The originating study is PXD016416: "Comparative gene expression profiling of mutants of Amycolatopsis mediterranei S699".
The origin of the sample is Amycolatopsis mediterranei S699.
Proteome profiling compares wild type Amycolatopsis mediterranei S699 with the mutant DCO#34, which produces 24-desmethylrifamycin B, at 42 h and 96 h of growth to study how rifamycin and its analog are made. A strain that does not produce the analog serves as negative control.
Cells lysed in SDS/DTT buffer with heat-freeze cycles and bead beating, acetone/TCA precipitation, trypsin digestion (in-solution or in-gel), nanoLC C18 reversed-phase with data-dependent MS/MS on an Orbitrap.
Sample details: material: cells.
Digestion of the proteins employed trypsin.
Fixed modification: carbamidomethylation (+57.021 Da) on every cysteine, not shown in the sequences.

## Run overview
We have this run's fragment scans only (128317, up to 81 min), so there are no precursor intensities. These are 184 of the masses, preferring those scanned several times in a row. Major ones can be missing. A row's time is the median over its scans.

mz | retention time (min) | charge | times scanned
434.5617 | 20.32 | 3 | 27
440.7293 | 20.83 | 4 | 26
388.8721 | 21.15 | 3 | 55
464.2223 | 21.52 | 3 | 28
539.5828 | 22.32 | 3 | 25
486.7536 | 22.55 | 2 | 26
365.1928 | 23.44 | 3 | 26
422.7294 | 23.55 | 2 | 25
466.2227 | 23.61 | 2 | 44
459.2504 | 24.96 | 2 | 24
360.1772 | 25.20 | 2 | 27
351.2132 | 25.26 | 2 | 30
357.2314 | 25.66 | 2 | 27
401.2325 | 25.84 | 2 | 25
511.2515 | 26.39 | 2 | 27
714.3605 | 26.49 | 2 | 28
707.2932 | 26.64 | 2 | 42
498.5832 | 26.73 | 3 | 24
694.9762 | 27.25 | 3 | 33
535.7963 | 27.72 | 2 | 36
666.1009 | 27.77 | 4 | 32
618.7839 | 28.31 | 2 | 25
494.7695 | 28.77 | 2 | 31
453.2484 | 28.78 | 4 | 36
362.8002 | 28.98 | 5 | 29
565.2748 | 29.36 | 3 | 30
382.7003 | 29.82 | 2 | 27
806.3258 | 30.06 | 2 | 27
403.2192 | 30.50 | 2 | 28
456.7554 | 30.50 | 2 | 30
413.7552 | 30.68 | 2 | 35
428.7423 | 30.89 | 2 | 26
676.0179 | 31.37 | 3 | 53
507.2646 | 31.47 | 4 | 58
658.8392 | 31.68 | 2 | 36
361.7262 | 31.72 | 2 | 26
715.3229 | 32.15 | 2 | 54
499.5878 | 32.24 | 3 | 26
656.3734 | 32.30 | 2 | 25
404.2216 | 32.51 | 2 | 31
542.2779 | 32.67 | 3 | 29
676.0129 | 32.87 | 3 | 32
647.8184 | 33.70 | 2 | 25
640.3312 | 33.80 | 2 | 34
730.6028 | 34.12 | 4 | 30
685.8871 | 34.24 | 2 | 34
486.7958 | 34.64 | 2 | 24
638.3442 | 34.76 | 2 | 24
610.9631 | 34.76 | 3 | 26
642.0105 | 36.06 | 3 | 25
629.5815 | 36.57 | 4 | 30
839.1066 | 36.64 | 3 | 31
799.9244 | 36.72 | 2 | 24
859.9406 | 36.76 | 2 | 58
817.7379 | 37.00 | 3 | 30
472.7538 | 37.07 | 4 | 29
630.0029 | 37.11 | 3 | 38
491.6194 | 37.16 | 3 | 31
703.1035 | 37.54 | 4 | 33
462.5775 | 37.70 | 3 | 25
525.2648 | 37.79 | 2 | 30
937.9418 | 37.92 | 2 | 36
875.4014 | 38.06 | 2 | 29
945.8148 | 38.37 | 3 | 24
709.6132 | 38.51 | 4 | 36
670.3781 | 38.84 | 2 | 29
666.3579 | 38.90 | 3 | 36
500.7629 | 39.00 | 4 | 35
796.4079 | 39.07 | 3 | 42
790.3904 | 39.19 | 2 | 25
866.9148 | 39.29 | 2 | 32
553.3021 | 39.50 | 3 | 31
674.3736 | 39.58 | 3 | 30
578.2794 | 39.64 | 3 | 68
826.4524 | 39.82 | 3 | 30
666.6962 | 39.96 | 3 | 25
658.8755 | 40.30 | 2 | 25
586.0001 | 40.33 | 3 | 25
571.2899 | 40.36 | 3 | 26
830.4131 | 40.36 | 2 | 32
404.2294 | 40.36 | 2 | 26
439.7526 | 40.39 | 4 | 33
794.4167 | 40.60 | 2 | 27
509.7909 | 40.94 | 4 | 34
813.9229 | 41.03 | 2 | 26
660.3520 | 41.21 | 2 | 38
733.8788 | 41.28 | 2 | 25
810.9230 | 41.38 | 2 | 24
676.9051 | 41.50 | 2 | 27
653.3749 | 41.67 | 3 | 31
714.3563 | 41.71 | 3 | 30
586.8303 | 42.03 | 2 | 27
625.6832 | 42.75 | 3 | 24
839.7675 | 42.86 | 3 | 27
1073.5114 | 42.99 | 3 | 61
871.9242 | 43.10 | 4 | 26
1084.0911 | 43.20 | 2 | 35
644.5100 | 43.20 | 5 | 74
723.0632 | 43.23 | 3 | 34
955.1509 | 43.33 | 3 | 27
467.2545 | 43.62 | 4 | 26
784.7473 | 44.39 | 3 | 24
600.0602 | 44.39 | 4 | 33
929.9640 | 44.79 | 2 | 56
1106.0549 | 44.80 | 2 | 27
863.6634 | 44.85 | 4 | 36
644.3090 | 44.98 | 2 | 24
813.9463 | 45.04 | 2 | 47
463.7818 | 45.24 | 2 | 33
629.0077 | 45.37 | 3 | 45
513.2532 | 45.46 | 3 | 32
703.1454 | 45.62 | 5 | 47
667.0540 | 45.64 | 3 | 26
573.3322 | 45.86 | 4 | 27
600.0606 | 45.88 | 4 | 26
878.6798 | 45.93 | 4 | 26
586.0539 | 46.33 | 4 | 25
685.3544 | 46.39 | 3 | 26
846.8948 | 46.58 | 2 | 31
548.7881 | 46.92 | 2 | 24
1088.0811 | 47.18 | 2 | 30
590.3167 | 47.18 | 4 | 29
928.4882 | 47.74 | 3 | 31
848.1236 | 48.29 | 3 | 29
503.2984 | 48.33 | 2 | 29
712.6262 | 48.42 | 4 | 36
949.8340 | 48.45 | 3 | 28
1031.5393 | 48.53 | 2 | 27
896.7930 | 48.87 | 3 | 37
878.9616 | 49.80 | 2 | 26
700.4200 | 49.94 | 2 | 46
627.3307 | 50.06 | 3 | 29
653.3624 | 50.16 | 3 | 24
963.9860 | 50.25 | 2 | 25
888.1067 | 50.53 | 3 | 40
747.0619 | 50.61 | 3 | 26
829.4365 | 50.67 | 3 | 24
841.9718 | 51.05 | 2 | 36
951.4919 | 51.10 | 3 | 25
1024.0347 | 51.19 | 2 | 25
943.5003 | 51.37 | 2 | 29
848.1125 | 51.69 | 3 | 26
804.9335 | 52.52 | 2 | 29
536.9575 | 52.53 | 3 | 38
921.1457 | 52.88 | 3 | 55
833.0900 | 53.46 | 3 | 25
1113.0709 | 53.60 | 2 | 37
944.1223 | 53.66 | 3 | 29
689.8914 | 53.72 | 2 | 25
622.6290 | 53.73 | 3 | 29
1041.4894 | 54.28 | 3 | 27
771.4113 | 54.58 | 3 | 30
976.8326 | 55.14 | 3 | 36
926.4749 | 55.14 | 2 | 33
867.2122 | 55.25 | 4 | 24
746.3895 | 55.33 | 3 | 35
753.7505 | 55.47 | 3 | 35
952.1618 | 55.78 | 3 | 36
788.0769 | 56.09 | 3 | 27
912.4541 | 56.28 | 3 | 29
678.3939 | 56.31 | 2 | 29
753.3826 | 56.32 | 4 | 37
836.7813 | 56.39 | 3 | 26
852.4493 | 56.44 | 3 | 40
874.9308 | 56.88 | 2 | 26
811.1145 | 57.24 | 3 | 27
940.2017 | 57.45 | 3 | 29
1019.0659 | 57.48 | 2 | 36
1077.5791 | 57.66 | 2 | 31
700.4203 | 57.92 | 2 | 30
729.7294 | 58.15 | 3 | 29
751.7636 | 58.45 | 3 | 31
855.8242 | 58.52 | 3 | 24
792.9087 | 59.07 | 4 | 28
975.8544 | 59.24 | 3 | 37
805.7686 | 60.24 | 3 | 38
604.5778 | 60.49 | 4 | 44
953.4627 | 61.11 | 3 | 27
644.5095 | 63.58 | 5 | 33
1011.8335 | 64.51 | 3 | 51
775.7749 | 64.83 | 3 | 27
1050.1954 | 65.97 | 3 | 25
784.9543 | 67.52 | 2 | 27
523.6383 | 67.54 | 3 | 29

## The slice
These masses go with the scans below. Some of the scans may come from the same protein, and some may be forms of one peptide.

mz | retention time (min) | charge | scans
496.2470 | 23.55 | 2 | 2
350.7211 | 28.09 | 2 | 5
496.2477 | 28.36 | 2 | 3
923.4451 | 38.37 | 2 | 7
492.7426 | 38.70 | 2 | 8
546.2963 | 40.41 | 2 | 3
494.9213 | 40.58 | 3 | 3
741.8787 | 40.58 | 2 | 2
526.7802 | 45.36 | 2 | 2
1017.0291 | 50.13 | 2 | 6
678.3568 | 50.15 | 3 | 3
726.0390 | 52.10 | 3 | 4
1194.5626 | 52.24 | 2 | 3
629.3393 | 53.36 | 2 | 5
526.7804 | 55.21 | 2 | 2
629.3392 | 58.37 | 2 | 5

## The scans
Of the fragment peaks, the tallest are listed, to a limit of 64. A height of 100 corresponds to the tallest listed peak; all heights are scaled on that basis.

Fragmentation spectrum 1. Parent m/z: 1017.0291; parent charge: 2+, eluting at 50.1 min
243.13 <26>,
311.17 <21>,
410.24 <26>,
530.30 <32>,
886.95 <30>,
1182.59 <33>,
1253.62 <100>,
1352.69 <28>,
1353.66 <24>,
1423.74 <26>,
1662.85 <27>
Ranked matches: {"LEQPAAAVANEYFVGAINR": "90%"}
Protein: Hydrolase (RAM_34090, A0A9R0P329)
What each peak is:
1253.62: y11
1182.59: y10
530.30: y5
886.95: y17-H2O^2
1352.69: y12
1662.85: y16
410.24: PAAAV internal
243.13: b2
1423.74: y13

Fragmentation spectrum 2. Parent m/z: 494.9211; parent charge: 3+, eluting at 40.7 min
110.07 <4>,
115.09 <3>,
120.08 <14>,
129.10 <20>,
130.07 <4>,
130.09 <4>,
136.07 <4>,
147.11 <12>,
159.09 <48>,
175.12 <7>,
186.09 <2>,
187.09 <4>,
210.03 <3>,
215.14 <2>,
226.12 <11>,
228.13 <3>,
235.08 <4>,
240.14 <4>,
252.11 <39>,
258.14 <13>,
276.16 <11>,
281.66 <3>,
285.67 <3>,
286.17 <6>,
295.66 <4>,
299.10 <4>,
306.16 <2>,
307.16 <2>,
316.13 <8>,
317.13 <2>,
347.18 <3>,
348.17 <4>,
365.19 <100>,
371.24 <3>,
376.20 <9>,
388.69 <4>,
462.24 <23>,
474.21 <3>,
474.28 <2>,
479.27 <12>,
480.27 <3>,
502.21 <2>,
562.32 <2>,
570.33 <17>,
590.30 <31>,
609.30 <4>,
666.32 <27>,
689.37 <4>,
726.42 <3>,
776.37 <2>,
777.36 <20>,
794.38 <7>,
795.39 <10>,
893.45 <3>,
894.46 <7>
Ranked matches: {"NHIPQVQGFWEK": "99%"}
Protein: Hydrolase (RAM_34090, A0A9R0P329)
What each peak is:
365.19: b3
159.09: W immonium
252.11: b2
590.30: b5
666.32: y5
777.36: y6-NH3
129.10: y1-H2O
120.08: F immonium
258.14: y2-H2O
147.11: y1
226.12: PQ internal
276.16: y2
316.13: WE internal
794.38: y6
130.09: y1-NH3
235.08: b2-NH3
295.66: b5^2
110.07: H immonium
689.37: b6
609.30: y4
348.17: b3-NH3
388.69: y6-H2O^2
347.18: b3-H2O
893.45: y7
228.13: QV internal
776.37: y6-H2O
186.09: QG internal

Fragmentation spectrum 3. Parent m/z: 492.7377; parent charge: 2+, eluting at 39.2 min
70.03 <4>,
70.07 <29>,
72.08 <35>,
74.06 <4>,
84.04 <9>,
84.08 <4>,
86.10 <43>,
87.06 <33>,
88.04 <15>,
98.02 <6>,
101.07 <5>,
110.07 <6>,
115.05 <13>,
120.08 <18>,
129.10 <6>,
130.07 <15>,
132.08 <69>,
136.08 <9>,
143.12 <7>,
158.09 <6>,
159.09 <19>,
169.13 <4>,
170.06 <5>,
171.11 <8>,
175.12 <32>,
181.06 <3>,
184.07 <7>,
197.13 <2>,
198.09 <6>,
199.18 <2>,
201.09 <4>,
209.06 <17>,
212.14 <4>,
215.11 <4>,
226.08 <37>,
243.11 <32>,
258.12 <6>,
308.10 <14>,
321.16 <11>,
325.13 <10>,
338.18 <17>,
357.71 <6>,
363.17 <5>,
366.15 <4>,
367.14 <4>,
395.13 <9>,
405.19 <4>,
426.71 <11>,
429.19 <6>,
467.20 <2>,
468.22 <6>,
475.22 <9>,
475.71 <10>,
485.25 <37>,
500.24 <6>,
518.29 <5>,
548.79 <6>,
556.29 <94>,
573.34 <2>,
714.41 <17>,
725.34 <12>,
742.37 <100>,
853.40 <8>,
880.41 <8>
Ranked matches: {"NQWAFYR": "99%"}
Protein: Hydrolase (RAM_34090, A0A9R0P329)
What each peak is:
742.37: y5
556.29: y4
485.25: y3
226.08: b2-NH3
87.06: a1
175.12: y1
243.11: b2
159.09: W immonium
120.08: F immonium
338.18: y2
725.34: y5-NH3
321.16: y2-NH3
84.04: Q-NH3 immonium
136.08: Y immonium
853.40: y6-NH3
468.22: y3-NH3
258.12: WA internal
158.09: y1-NH3
429.19: b3
363.17: y5-NH3^2
101.07: Q immonium
405.19: WAF internal
215.11: a2

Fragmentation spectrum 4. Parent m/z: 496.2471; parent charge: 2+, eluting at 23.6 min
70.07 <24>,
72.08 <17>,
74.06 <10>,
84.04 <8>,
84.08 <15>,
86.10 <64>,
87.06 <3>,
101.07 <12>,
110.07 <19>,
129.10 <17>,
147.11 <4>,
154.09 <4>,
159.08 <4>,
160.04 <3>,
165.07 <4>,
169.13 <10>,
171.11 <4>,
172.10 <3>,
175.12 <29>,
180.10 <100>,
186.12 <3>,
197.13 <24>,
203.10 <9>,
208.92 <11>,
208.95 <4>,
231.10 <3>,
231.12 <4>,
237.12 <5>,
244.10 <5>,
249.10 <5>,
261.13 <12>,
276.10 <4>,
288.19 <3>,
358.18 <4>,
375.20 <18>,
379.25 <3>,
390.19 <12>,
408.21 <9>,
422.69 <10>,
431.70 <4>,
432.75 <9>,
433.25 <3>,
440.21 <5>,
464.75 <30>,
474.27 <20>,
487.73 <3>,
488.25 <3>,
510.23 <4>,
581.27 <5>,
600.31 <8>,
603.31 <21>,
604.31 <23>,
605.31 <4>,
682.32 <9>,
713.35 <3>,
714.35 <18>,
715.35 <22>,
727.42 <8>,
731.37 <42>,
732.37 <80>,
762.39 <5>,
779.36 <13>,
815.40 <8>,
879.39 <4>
Ranked matches: {"LM[Oxidation]QEVAER": "99%"}
Protein: Hydrolase (RAM_34090, A0A9R0P329)
What each peak is:
86.10: L/I immonium
731.37: y6
175.12: y1
197.13: b2-CH4SO
603.31: y5
474.27: y4
375.20: y3
72.08: V immonium
261.13: b2
101.07: Q immonium
84.04: E-H2O immonium
713.35: y6-H2O
487.73: parent-NH3^2

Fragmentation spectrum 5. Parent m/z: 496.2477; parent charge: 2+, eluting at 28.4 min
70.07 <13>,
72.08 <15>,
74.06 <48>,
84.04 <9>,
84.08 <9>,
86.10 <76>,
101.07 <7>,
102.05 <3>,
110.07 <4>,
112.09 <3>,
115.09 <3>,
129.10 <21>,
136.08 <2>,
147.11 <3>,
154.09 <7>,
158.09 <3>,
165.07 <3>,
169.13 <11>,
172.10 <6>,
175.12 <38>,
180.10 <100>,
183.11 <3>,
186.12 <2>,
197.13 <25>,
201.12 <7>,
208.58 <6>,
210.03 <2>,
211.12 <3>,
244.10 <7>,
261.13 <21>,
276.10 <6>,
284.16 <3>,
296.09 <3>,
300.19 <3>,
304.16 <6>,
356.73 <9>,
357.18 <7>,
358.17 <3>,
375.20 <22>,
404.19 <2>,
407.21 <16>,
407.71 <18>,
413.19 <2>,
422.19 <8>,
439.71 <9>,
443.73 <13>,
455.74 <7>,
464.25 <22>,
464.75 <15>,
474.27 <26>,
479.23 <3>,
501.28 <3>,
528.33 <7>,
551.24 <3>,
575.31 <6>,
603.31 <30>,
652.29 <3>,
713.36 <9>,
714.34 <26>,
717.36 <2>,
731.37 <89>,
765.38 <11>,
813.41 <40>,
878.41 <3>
The same precursor as scan 4, but 5 min later. Recurring here: scan 4's b2, y1, y3, y4, y5 and y6.
Ranked matches: {"LM[Oxidation]QEVAER": "99%"}
Protein: Hydrolase (RAM_34090, A0A9R0P329)
What each peak is:
731.37: y6
86.10: L/I immonium
175.12: y1
603.31: y5
714.34: y6-NH3
474.27: y4
197.13: b2-CH4SO
464.25: parent-CH4SO^2
375.20: y3
261.13: b2
407.71: y7-CH4SO^2
72.08: V immonium
713.36: y6-H2O
84.04: E-H2O immonium
439.71: y7^2
101.07: Q immonium
357.18: y6-H2O^2
304.16: y2
276.10: M[Oxidation]Q internal
878.41: y7
158.09: y1-NH3
112.09: R-NH3 immonium
358.17: y3-NH3
102.05: E immonium

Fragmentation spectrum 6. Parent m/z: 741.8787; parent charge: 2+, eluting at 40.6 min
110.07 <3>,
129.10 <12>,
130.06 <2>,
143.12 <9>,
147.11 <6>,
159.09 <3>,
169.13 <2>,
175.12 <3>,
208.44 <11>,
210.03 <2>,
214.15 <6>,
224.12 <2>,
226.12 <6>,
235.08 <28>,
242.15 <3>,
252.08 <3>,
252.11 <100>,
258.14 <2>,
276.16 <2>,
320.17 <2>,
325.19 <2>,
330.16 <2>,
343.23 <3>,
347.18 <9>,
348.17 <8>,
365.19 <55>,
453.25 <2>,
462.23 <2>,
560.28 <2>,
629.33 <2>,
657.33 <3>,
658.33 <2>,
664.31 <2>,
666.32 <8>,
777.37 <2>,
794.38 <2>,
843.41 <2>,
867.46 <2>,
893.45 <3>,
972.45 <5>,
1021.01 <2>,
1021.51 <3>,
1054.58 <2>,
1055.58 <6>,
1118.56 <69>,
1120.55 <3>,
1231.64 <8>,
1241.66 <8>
Same neutral mass as scan 2, in a different charge state and at about the same time. Recurring here: scan 2's b2, b3, y1, y2, y5, y6 and y7.
Ranked matches: {"NHIPQVQGFWEK": "99%"}
Protein: Hydrolase (RAM_34090, A0A9R0P329)
What each peak is:
252.11: b2
1118.56: y9
365.19: b3
235.08: b2-NH3
129.10: y1-H2O
347.18: b3-H2O
348.17: b3-NH3
1231.64: y10
666.32: y5
226.12: PQ internal
147.11: y1
1021.51: b9
159.09: W immonium
657.33: PQVQGF internal
893.45: y7
110.07: H immonium
794.38: y6
462.23: y3
325.19: PQV internal
276.16: y2
453.25: PQVQ internal
258.14: y2-H2O
224.12: a2

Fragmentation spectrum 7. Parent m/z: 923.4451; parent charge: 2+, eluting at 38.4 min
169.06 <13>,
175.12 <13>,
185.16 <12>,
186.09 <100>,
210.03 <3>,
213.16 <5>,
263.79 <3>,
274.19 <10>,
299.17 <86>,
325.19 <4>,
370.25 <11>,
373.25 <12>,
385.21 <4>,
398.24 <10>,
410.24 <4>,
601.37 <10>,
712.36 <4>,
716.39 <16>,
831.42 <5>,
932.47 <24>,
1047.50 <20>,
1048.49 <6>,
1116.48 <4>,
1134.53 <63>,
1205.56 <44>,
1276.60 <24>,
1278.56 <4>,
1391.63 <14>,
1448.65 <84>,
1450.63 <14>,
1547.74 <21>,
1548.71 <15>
Ranked matches: {"GQLVGDAASDTDDEVVVR": "99%"}
Protein: Hydrolase (RAM_34090, A0A9R0P329)
What each peak is:
186.09: b2
299.17: b3
1448.65: y14
1134.53: y10
1205.56: y11
932.47: y8
1276.60: y12
1047.50: y9
716.39: y6
1391.63: y13
175.12: y1
169.06: b2-NH3
185.16: LV-CO internal
373.25: y3
370.25: a4
398.24: b4
274.19: y2
601.37: y5
831.42: y7
213.16: LV internal
385.21: LVGD internal
712.36: b8

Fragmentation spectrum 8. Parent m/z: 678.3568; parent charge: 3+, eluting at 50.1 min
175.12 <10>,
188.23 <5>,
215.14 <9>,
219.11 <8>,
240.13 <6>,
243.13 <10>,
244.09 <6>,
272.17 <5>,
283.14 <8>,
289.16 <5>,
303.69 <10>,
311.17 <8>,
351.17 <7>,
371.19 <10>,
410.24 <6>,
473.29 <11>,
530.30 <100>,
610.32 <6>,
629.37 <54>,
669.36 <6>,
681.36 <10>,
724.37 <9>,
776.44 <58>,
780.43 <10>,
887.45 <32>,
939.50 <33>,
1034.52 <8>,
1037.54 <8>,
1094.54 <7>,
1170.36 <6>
Ranked matches: {"LEQPAAAVANEYFVGAINR": "99%"}
Protein: Hydrolase (RAM_34090, A0A9R0P329)
What each peak is:
530.30: y5
776.44: y7
629.37: y6
939.50: y8
887.45: y17-NH3^2
473.29: y4
371.19: b3
780.43: b8
681.36: b7
175.12: y1
243.13: b2
215.14: a2
311.17: PAAA internal
1094.54: b11
244.09: NE internal
410.24: PAAAV internal
610.32: b6
240.13: PAA internal
289.16: y2

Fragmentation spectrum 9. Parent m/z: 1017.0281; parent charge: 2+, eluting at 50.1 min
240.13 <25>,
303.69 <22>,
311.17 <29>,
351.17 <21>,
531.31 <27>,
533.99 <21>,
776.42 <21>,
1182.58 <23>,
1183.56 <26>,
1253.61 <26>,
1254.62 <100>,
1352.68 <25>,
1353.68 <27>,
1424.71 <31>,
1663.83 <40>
Same precursor as scan 1 and at about the same time. The peaks in common include scan 1's y10, y11 and y12.
Ranked matches: {"LEQPAAAVANEYFVGAINR": "60%"}
Protein: Hydrolase (RAM_34090, A0A9R0P329), if the peptide is right
What each peak is:
1353.68: y12 13C
1253.61: y11
1352.68: y12
1182.58: y10

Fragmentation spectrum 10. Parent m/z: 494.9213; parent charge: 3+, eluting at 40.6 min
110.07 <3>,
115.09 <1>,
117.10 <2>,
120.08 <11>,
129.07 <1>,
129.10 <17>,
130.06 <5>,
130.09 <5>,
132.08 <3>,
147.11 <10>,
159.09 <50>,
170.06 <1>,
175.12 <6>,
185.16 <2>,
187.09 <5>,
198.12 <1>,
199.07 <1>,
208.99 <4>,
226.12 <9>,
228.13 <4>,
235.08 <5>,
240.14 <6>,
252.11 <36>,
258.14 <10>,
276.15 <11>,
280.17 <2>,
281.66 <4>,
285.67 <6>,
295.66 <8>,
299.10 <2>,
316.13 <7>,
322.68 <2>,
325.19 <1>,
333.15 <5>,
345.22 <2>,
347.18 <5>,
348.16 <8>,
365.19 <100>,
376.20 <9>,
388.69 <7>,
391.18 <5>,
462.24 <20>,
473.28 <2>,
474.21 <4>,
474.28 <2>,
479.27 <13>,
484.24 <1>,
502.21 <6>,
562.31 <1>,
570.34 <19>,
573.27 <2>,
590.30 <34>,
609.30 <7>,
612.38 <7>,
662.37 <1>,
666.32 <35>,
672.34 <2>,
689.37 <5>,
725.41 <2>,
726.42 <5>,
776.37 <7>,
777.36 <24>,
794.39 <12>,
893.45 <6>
Same precursor as scan 2 and at about the same time. Shared peaks include that scan's b5^2, b6, y1, y2, y4, y5, y6 and y7.
Ranked matches: {"NHIPQVQGFWEK": "99%"}
Protein: Hydrolase (RAM_34090, A0A9R0P329)
What each peak is:
365.19: b3
159.09: W immonium
252.11: b2
666.32: y5
590.30: b5
777.36: y6-NH3
129.10: y1-H2O
794.39: y6
276.15: y2
120.08: F immonium
258.14: y2-H2O
147.11: y1
226.12: PQ internal
295.66: b5^2
348.16: b3-NH3
316.13: WE internal
609.30: y4
776.37: y6-H2O
388.69: y6-H2O^2
893.45: y7
235.08: b2-NH3
391.18: GFW internal
130.09: y1-NH3
333.15: QGF internal
347.18: b3-H2O
689.37: b6
228.13: QV internal
110.07: H immonium
672.34: b6-NH3
573.27: b5-NH3
325.19: PQV internal
562.31: a5
198.12: PQ-CO internal

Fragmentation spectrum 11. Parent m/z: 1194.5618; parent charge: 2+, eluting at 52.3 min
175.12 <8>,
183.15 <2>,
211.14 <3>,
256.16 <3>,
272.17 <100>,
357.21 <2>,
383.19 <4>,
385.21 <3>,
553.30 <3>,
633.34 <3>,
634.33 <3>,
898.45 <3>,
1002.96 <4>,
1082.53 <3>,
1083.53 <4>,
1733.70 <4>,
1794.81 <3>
Ranked matches: {"VGVEPLGDNDFYGQTYFVDPR": "90%"}
Protein: Hydrolase (RAM_34090, A0A9R0P329)
What each peak is:
272.17: y2
175.12: y1
383.19: GVEP internal
1083.53: y9 13C
1082.53: y9
211.14: PL internal
256.16: b3
633.34: y5
385.21: b4
183.15: PL-CO internal
357.21: a4

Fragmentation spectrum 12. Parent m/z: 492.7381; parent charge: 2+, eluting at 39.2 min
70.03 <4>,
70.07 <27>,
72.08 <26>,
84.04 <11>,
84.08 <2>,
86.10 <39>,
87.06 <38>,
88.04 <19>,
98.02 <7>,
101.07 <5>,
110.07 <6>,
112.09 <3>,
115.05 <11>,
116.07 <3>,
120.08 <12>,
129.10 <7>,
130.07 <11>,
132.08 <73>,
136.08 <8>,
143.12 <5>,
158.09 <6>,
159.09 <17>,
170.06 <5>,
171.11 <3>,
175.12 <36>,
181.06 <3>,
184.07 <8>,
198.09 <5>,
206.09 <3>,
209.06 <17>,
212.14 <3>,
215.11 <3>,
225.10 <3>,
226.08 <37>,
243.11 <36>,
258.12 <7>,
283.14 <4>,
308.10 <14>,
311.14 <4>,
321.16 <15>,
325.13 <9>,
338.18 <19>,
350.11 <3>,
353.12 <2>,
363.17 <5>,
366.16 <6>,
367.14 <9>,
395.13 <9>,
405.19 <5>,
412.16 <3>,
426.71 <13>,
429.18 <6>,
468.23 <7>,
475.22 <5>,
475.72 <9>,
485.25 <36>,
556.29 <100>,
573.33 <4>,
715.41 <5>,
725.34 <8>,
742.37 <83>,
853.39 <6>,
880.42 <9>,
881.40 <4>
Same precursor as scan 3 and at about the same time. Recurring here: scan 3's b2, b3, y1, y2, y3, y4 and y5.
Ranked matches: {"NQWAFYR": "99%"}
Protein: Hydrolase (RAM_34090, A0A9R0P329)
What each peak is:
556.29: y4
742.37: y5
87.06: a1
226.08: b2-NH3
175.12: y1
485.25: y3
243.11: b2
338.18: y2
159.09: W immonium
321.16: y2-NH3
120.08: F immonium
84.04: Q-NH3 immonium
725.34: y5-NH3
136.08: Y immonium
258.12: WA internal
468.23: y3-NH3
158.09: y1-NH3
429.18: b3
853.39: y6-NH3
405.19: WAF internal
363.17: y5-NH3^2
101.07: Q immonium
283.14: FY-CO internal
311.14: FY internal
112.09: R-NH3 immonium
215.11: a2
225.10: b2-H2O
412.16: b3-NH3

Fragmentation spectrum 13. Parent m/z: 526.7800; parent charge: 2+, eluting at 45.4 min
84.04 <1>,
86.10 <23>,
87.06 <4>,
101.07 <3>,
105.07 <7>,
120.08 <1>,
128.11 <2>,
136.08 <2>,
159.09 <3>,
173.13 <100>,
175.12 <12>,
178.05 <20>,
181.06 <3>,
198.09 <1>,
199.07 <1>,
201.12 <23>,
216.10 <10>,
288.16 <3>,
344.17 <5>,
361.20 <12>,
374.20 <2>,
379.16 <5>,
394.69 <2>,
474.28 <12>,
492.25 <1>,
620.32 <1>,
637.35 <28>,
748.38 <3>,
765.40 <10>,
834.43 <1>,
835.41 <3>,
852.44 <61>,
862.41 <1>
Ranked matches: {"SLSQYLWR": "99%"}
Protein: Hydrolase (RAM_34090, A0A9R0P329)
What each peak is:
173.13: a2
852.44: y6
637.35: y4
201.12: b2
86.10: L/I immonium
361.20: y2
175.12: y1
474.28: y3
765.40: y5
216.10: SQ internal
344.17: y2-NH3
379.16: SQY internal
835.41: y6-NH3
101.07: Q immonium
748.38: y5-NH3
159.09: W immonium
288.16: b3
136.08: Y immonium
198.09: SQ-H2O internal
834.43: y6-H2O
84.04: Q-NH3 immonium
492.25: LSQY internal
620.32: y4-NH3

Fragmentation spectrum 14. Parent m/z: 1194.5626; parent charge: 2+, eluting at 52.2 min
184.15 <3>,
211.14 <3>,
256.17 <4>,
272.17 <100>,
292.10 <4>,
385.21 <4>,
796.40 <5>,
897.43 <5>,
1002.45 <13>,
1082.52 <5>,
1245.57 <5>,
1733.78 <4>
The same precursor as scan 11 and at about the same time. Recurring here: scan 11's b3, b4, y2 and y9.
Ranked matches: {"VGVEPLGDNDFYGQTYFVDPR": "90%"}
Protein: Hydrolase (RAM_34090, A0A9R0P329)
What each peak is:
272.17: y2
1002.45: y17^2
796.40: y6
1245.57: y10
897.43: y7
1082.52: y9
256.17: b3
385.21: b4
211.14: PL internal

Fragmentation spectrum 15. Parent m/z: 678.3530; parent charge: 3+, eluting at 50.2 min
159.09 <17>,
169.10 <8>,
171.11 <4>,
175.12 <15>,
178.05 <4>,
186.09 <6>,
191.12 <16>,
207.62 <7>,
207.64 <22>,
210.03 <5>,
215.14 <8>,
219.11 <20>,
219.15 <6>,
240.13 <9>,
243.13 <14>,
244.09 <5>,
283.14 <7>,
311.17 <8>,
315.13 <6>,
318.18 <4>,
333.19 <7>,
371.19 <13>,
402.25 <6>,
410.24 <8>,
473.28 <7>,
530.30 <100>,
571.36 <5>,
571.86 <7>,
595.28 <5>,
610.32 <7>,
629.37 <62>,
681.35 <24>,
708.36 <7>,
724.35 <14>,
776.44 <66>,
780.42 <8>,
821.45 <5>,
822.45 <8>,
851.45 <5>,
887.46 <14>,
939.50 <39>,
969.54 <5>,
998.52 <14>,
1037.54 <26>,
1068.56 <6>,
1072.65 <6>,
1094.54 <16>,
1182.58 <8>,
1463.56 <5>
Same neutral mass as scan 1, in a different charge state and at about the same time. Recurring here: scan 1's b2, y5 and y10.
Ranked matches: {"LEQPAAAVANEYFVGAINR": "99%"}
Protein: Hydrolase (RAM_34090, A0A9R0P329)
What each peak is:
530.30: y5
776.44: y7
629.37: y6
939.50: y8
681.35: b7
1094.54: b11
175.12: y1
243.13: b2
887.46: y17-NH3^2
371.19: b3
240.13: PAA internal
410.24: PAAAV internal
311.17: PAAA internal
780.42: b8
1182.58: y10
169.10: PA internal
215.14: a2
473.28: y4
610.32: b6
402.25: y3
186.09: AN internal
1068.56: y9
315.13: ANE internal
851.45: b9
244.09: NE internal
171.11: AV internal
Apparently also in the isolation window: AFVSQILFDGTR, 2+, precursor 677.36. Ions: b2 219.11, b3 318.18, y3 333.19, y5 595.28, y7 821.45

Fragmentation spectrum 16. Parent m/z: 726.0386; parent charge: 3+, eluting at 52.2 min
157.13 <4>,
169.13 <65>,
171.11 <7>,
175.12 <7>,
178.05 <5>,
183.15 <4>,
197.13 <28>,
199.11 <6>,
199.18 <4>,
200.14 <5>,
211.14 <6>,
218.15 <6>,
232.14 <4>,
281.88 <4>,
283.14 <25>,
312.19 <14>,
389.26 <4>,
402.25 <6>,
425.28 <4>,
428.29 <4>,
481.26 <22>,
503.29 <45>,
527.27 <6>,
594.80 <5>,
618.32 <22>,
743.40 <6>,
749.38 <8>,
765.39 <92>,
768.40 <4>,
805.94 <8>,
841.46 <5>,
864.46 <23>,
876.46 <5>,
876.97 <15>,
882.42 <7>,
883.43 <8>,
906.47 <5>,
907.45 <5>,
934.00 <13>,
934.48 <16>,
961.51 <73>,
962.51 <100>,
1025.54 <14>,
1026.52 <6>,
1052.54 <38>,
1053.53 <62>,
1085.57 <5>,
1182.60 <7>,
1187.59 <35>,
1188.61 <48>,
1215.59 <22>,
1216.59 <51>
Ranked matches: {"FYFRPGNLGYPVFDTAVGR": "99%"}
Protein: Hydrolase (RAM_34090, A0A9R0P329)
What each peak is:
765.39: y7
961.51: y9
1188.61: a10 13C
503.29: y5
1052.54: b9
1187.59: a10
283.14: a2
864.46: y8
481.26: y9^2
618.32: y6
1215.59: b10
883.43: b7 13C
882.42: b7
175.12: y1
402.25: y4
232.14: y2

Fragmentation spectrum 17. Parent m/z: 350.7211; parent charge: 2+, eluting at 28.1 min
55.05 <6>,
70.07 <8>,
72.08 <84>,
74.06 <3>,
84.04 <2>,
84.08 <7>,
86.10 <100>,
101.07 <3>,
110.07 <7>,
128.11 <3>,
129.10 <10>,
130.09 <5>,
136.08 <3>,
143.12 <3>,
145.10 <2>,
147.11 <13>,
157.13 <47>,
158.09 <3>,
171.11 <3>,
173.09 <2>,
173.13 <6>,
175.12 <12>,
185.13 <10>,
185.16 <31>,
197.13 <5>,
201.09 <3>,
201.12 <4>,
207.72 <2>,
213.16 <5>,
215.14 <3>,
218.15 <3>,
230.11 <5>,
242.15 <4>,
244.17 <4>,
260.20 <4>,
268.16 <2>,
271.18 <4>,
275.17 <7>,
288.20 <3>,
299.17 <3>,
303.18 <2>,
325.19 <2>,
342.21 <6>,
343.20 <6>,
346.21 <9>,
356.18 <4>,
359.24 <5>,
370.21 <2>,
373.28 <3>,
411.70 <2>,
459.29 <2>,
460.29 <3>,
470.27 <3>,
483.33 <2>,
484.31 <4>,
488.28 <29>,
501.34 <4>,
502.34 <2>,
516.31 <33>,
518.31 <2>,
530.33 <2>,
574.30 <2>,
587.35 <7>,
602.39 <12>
Ranked matches: {"ALGLAGAK": "90%"}
Protein: Hydrolase (RAM_34090, A0A9R0P329)
What each peak is:
86.10: L/I immonium
157.13: a2
516.31: y6
147.11: y1
129.10: y1-H2O
185.13: b2
346.21: y4
275.17: y3
84.08: K-NH3 immonium
130.09: y1-NH3
242.15: b3
201.12: y2-NH3
218.15: y2
143.12: LG-CO internal
171.11: LG internal
299.17: GLAG internal
459.29: y5

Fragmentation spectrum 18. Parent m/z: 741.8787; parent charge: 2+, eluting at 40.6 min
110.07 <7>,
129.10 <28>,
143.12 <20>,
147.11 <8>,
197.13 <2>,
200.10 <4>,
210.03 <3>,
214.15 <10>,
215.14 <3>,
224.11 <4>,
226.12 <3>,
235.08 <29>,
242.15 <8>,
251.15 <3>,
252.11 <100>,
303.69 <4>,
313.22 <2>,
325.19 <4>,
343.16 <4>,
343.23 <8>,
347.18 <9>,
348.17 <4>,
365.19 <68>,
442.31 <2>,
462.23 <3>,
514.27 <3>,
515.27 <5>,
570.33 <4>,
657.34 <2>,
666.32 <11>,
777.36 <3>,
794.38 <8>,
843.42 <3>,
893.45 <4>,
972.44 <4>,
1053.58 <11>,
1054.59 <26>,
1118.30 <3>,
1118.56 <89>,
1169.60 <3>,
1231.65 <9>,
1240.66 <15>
The same precursor as scan 6 and at about the same time. Recurring here: that scan's b3, y1, y3, y5, y6, y7, y9 and y10.
Ranked matches: {"NHIPQVQGFWEK": "99%"}
Protein: Hydrolase (RAM_34090, A0A9R0P329)
What each peak is:
252.11: b2
1118.56: y9
365.19: b3
235.08: b2-NH3
129.10: y1-H2O
666.32: y5
347.18: b3-H2O
1231.65: y10
147.11: y1
794.38: y6
110.07: H immonium
348.17: b3-NH3
893.45: y7
325.19: PQV internal
224.11: a2
462.23: y3
226.12: PQ internal
777.36: y6-NH3
251.15: HI internal
657.34: PQVQGF internal

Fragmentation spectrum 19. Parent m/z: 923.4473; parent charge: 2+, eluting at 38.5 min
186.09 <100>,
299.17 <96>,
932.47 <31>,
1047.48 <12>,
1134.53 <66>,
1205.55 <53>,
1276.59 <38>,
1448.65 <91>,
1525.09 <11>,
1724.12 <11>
The same precursor as scan 7 and at about the same time. Shared peaks include scan 7's b2, b3, y8, y9, y10, y11, y12 and y14.
Ranked matches: {"GQLVGDAASDTDDEVVVR": "90%"}
Protein: Hydrolase (RAM_34090, A0A9R0P329)
What each peak is:
186.09: b2
299.17: b3
1448.65: y14
1134.53: y10
1205.55: y11
1276.59: y12
932.47: y8
1047.48: y9

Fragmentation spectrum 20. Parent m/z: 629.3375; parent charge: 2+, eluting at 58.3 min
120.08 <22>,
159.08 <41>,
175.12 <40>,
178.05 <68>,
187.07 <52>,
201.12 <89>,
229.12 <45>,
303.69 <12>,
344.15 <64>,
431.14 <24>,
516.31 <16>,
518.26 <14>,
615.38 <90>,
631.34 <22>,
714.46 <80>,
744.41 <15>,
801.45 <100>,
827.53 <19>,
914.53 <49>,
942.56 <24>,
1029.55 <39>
Ranked matches: {"DLDLGLLDEVR": "99%"}
Protein: Hydrolase (RAM_34090, A0A9R0P329)
What each peak is:
801.45: y7
201.12: a2
344.15: b3
914.53: y8
229.12: b2
175.12: y1
1029.55: y9
631.34: y5
744.41: y6
518.26: y4
Apparently also in the isolation window: DAEDLVVEVLR, 2+, precursor 629.34. Ions: b2 187.07, b4 431.14, y5 615.38, y6 714.46, y8 942.56

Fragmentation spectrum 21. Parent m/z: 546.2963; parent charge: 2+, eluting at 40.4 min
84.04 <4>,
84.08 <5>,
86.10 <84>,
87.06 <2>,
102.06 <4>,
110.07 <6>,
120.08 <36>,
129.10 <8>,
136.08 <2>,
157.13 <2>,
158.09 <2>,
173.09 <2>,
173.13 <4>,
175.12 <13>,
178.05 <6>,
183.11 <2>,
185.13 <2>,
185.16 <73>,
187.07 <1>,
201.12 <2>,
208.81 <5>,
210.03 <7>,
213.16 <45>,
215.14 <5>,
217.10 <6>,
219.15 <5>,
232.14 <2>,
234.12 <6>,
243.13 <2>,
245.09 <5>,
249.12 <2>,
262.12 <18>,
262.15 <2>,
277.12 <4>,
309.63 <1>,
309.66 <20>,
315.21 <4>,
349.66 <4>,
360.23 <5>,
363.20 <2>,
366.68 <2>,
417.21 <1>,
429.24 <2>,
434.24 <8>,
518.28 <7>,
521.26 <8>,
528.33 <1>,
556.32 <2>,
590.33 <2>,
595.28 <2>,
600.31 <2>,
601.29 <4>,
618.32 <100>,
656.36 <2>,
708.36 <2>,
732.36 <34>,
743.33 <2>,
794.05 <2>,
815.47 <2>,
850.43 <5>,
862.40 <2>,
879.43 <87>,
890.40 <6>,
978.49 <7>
Ranked matches: {"IVFNPSATSR": "99%"}
Protein: Hydrolase (RAM_34090, A0A9R0P329)
What each peak is:
618.32: y6
879.43: y8
86.10: L/I immonium
185.16: a2
213.16: b2
120.08: F immonium
732.36: y7
309.66: y6^2
262.12: FN internal
175.12: y1
521.26: y5
434.24: y4
978.49: y9
234.12: FN-CO internal
360.23: b3
601.29: y6-NH3
862.40: y8-NH3
262.15: y2
366.68: y7^2
600.31: y6-H2O
87.06: N immonium
173.09: AT internal
363.20: y3
158.09: y1-NH3

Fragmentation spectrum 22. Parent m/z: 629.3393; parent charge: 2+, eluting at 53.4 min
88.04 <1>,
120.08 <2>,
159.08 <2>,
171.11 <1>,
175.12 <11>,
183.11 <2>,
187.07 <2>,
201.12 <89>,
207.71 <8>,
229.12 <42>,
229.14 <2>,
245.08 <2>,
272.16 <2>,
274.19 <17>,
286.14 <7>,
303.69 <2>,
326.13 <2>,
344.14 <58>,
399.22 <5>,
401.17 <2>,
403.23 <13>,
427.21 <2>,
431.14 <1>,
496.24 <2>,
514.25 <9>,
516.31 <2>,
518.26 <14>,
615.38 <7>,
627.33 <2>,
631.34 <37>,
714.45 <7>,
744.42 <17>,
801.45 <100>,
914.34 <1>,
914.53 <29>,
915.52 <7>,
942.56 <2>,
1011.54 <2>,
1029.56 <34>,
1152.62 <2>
The same precursor as scan 20, but 5 min earlier. The peaks in common include scan 20's b3, y1, y4, y5, y6, y7, y8 and y9.
Ranked matches: {"DLDLGLLDEVR": "99%"}
Protein: Hydrolase (RAM_34090, A0A9R0P329)
What each peak is:
801.45: y7
201.12: a2
344.14: b3
229.12: b2
631.34: y5
1029.56: y9
914.53: y8
744.42: y6
274.19: y2
518.26: y4
403.23: y3
175.12: y1
514.25: b5
286.14: DLG internal
399.22: LDLG internal
326.13: b3-H2O
627.33: b6
496.24: b5-H2O
1011.54: y9-H2O
245.08: DE internal
88.04: a1
171.11: LG internal
Apparently also in the isolation window: DAEDLVVEVLR, 2+, precursor 629.34. Ions: b2 187.07, b4 431.14, y4 516.31, y5 615.38, y6 714.45, y8 942.56

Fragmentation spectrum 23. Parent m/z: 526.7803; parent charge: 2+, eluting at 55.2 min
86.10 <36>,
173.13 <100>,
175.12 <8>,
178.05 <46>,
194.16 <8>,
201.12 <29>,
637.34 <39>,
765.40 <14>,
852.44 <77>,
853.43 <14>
Same precursor as scan 13, but 10 min later. Recurring here: that scan's b2, y1, y4, y5 and y6.
Ranked matches: {"SLSQYLWR": "99%"}
Protein: Hydrolase (RAM_34090, A0A9R0P329)
What each peak is:
173.13: a2
852.44: y6
637.34: y4
86.10: L/I immonium
201.12: b2
765.40: y5
175.12: y1

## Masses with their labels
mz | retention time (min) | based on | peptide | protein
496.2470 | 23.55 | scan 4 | LM[Oxidation]QEVAER | Hydrolase (A0A9R0P329)
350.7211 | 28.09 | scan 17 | ALGLAGAK | Hydrolase (A0A9R0P329)
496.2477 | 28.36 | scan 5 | LM[Oxidation]QEVAER | Hydrolase (A0A9R0P329)
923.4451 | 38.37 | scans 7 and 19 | GQLVGDAASDTDDEVVVR | Hydrolase (A0A9R0P329)
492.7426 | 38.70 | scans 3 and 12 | NQWAFYR | Hydrolase (A0A9R0P329)
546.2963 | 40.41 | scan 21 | IVFNPSATSR | Hydrolase (A0A9R0P329)
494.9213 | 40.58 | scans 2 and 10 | NHIPQVQGFWEK | Hydrolase (A0A9R0P329)
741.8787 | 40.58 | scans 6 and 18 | NHIPQVQGFWEK | Hydrolase (A0A9R0P329)
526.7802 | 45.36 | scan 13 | SLSQYLWR | Hydrolase (A0A9R0P329)
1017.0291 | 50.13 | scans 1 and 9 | LEQPAAAVANEYFVGAINR | Hydrolase (A0A9R0P329)
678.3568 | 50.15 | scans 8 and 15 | LEQPAAAVANEYFVGAINR | Hydrolase (A0A9R0P329)
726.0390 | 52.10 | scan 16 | FYFRPGNLGYPVFDTAVGR | Hydrolase (A0A9R0P329)
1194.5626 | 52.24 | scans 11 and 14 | VGVEPLGDNDFYGQTYFVDPR | Hydrolase (A0A9R0P329)
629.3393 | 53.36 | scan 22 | DLDLGLLDEVR | Hydrolase (A0A9R0P329)
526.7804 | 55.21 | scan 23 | SLSQYLWR | Hydrolase (A0A9R0P329)
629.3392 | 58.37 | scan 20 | DLDLGLLDEVR | Hydrolase (A0A9R0P329)

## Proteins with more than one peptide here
- Scans 1, 2, 3, 4, 5, 6, 7, 8, 10, 11, 12, 13, 14, 15, 16, 17, 18, 19, 20, 21, 22 and 23: 11 peptides of Hydrolase (RAM_34090, A0A9R0P329). These scans cover residues 54-61, 99-129 and 146-247 of its 260 residues. Scan 9 may belong here too.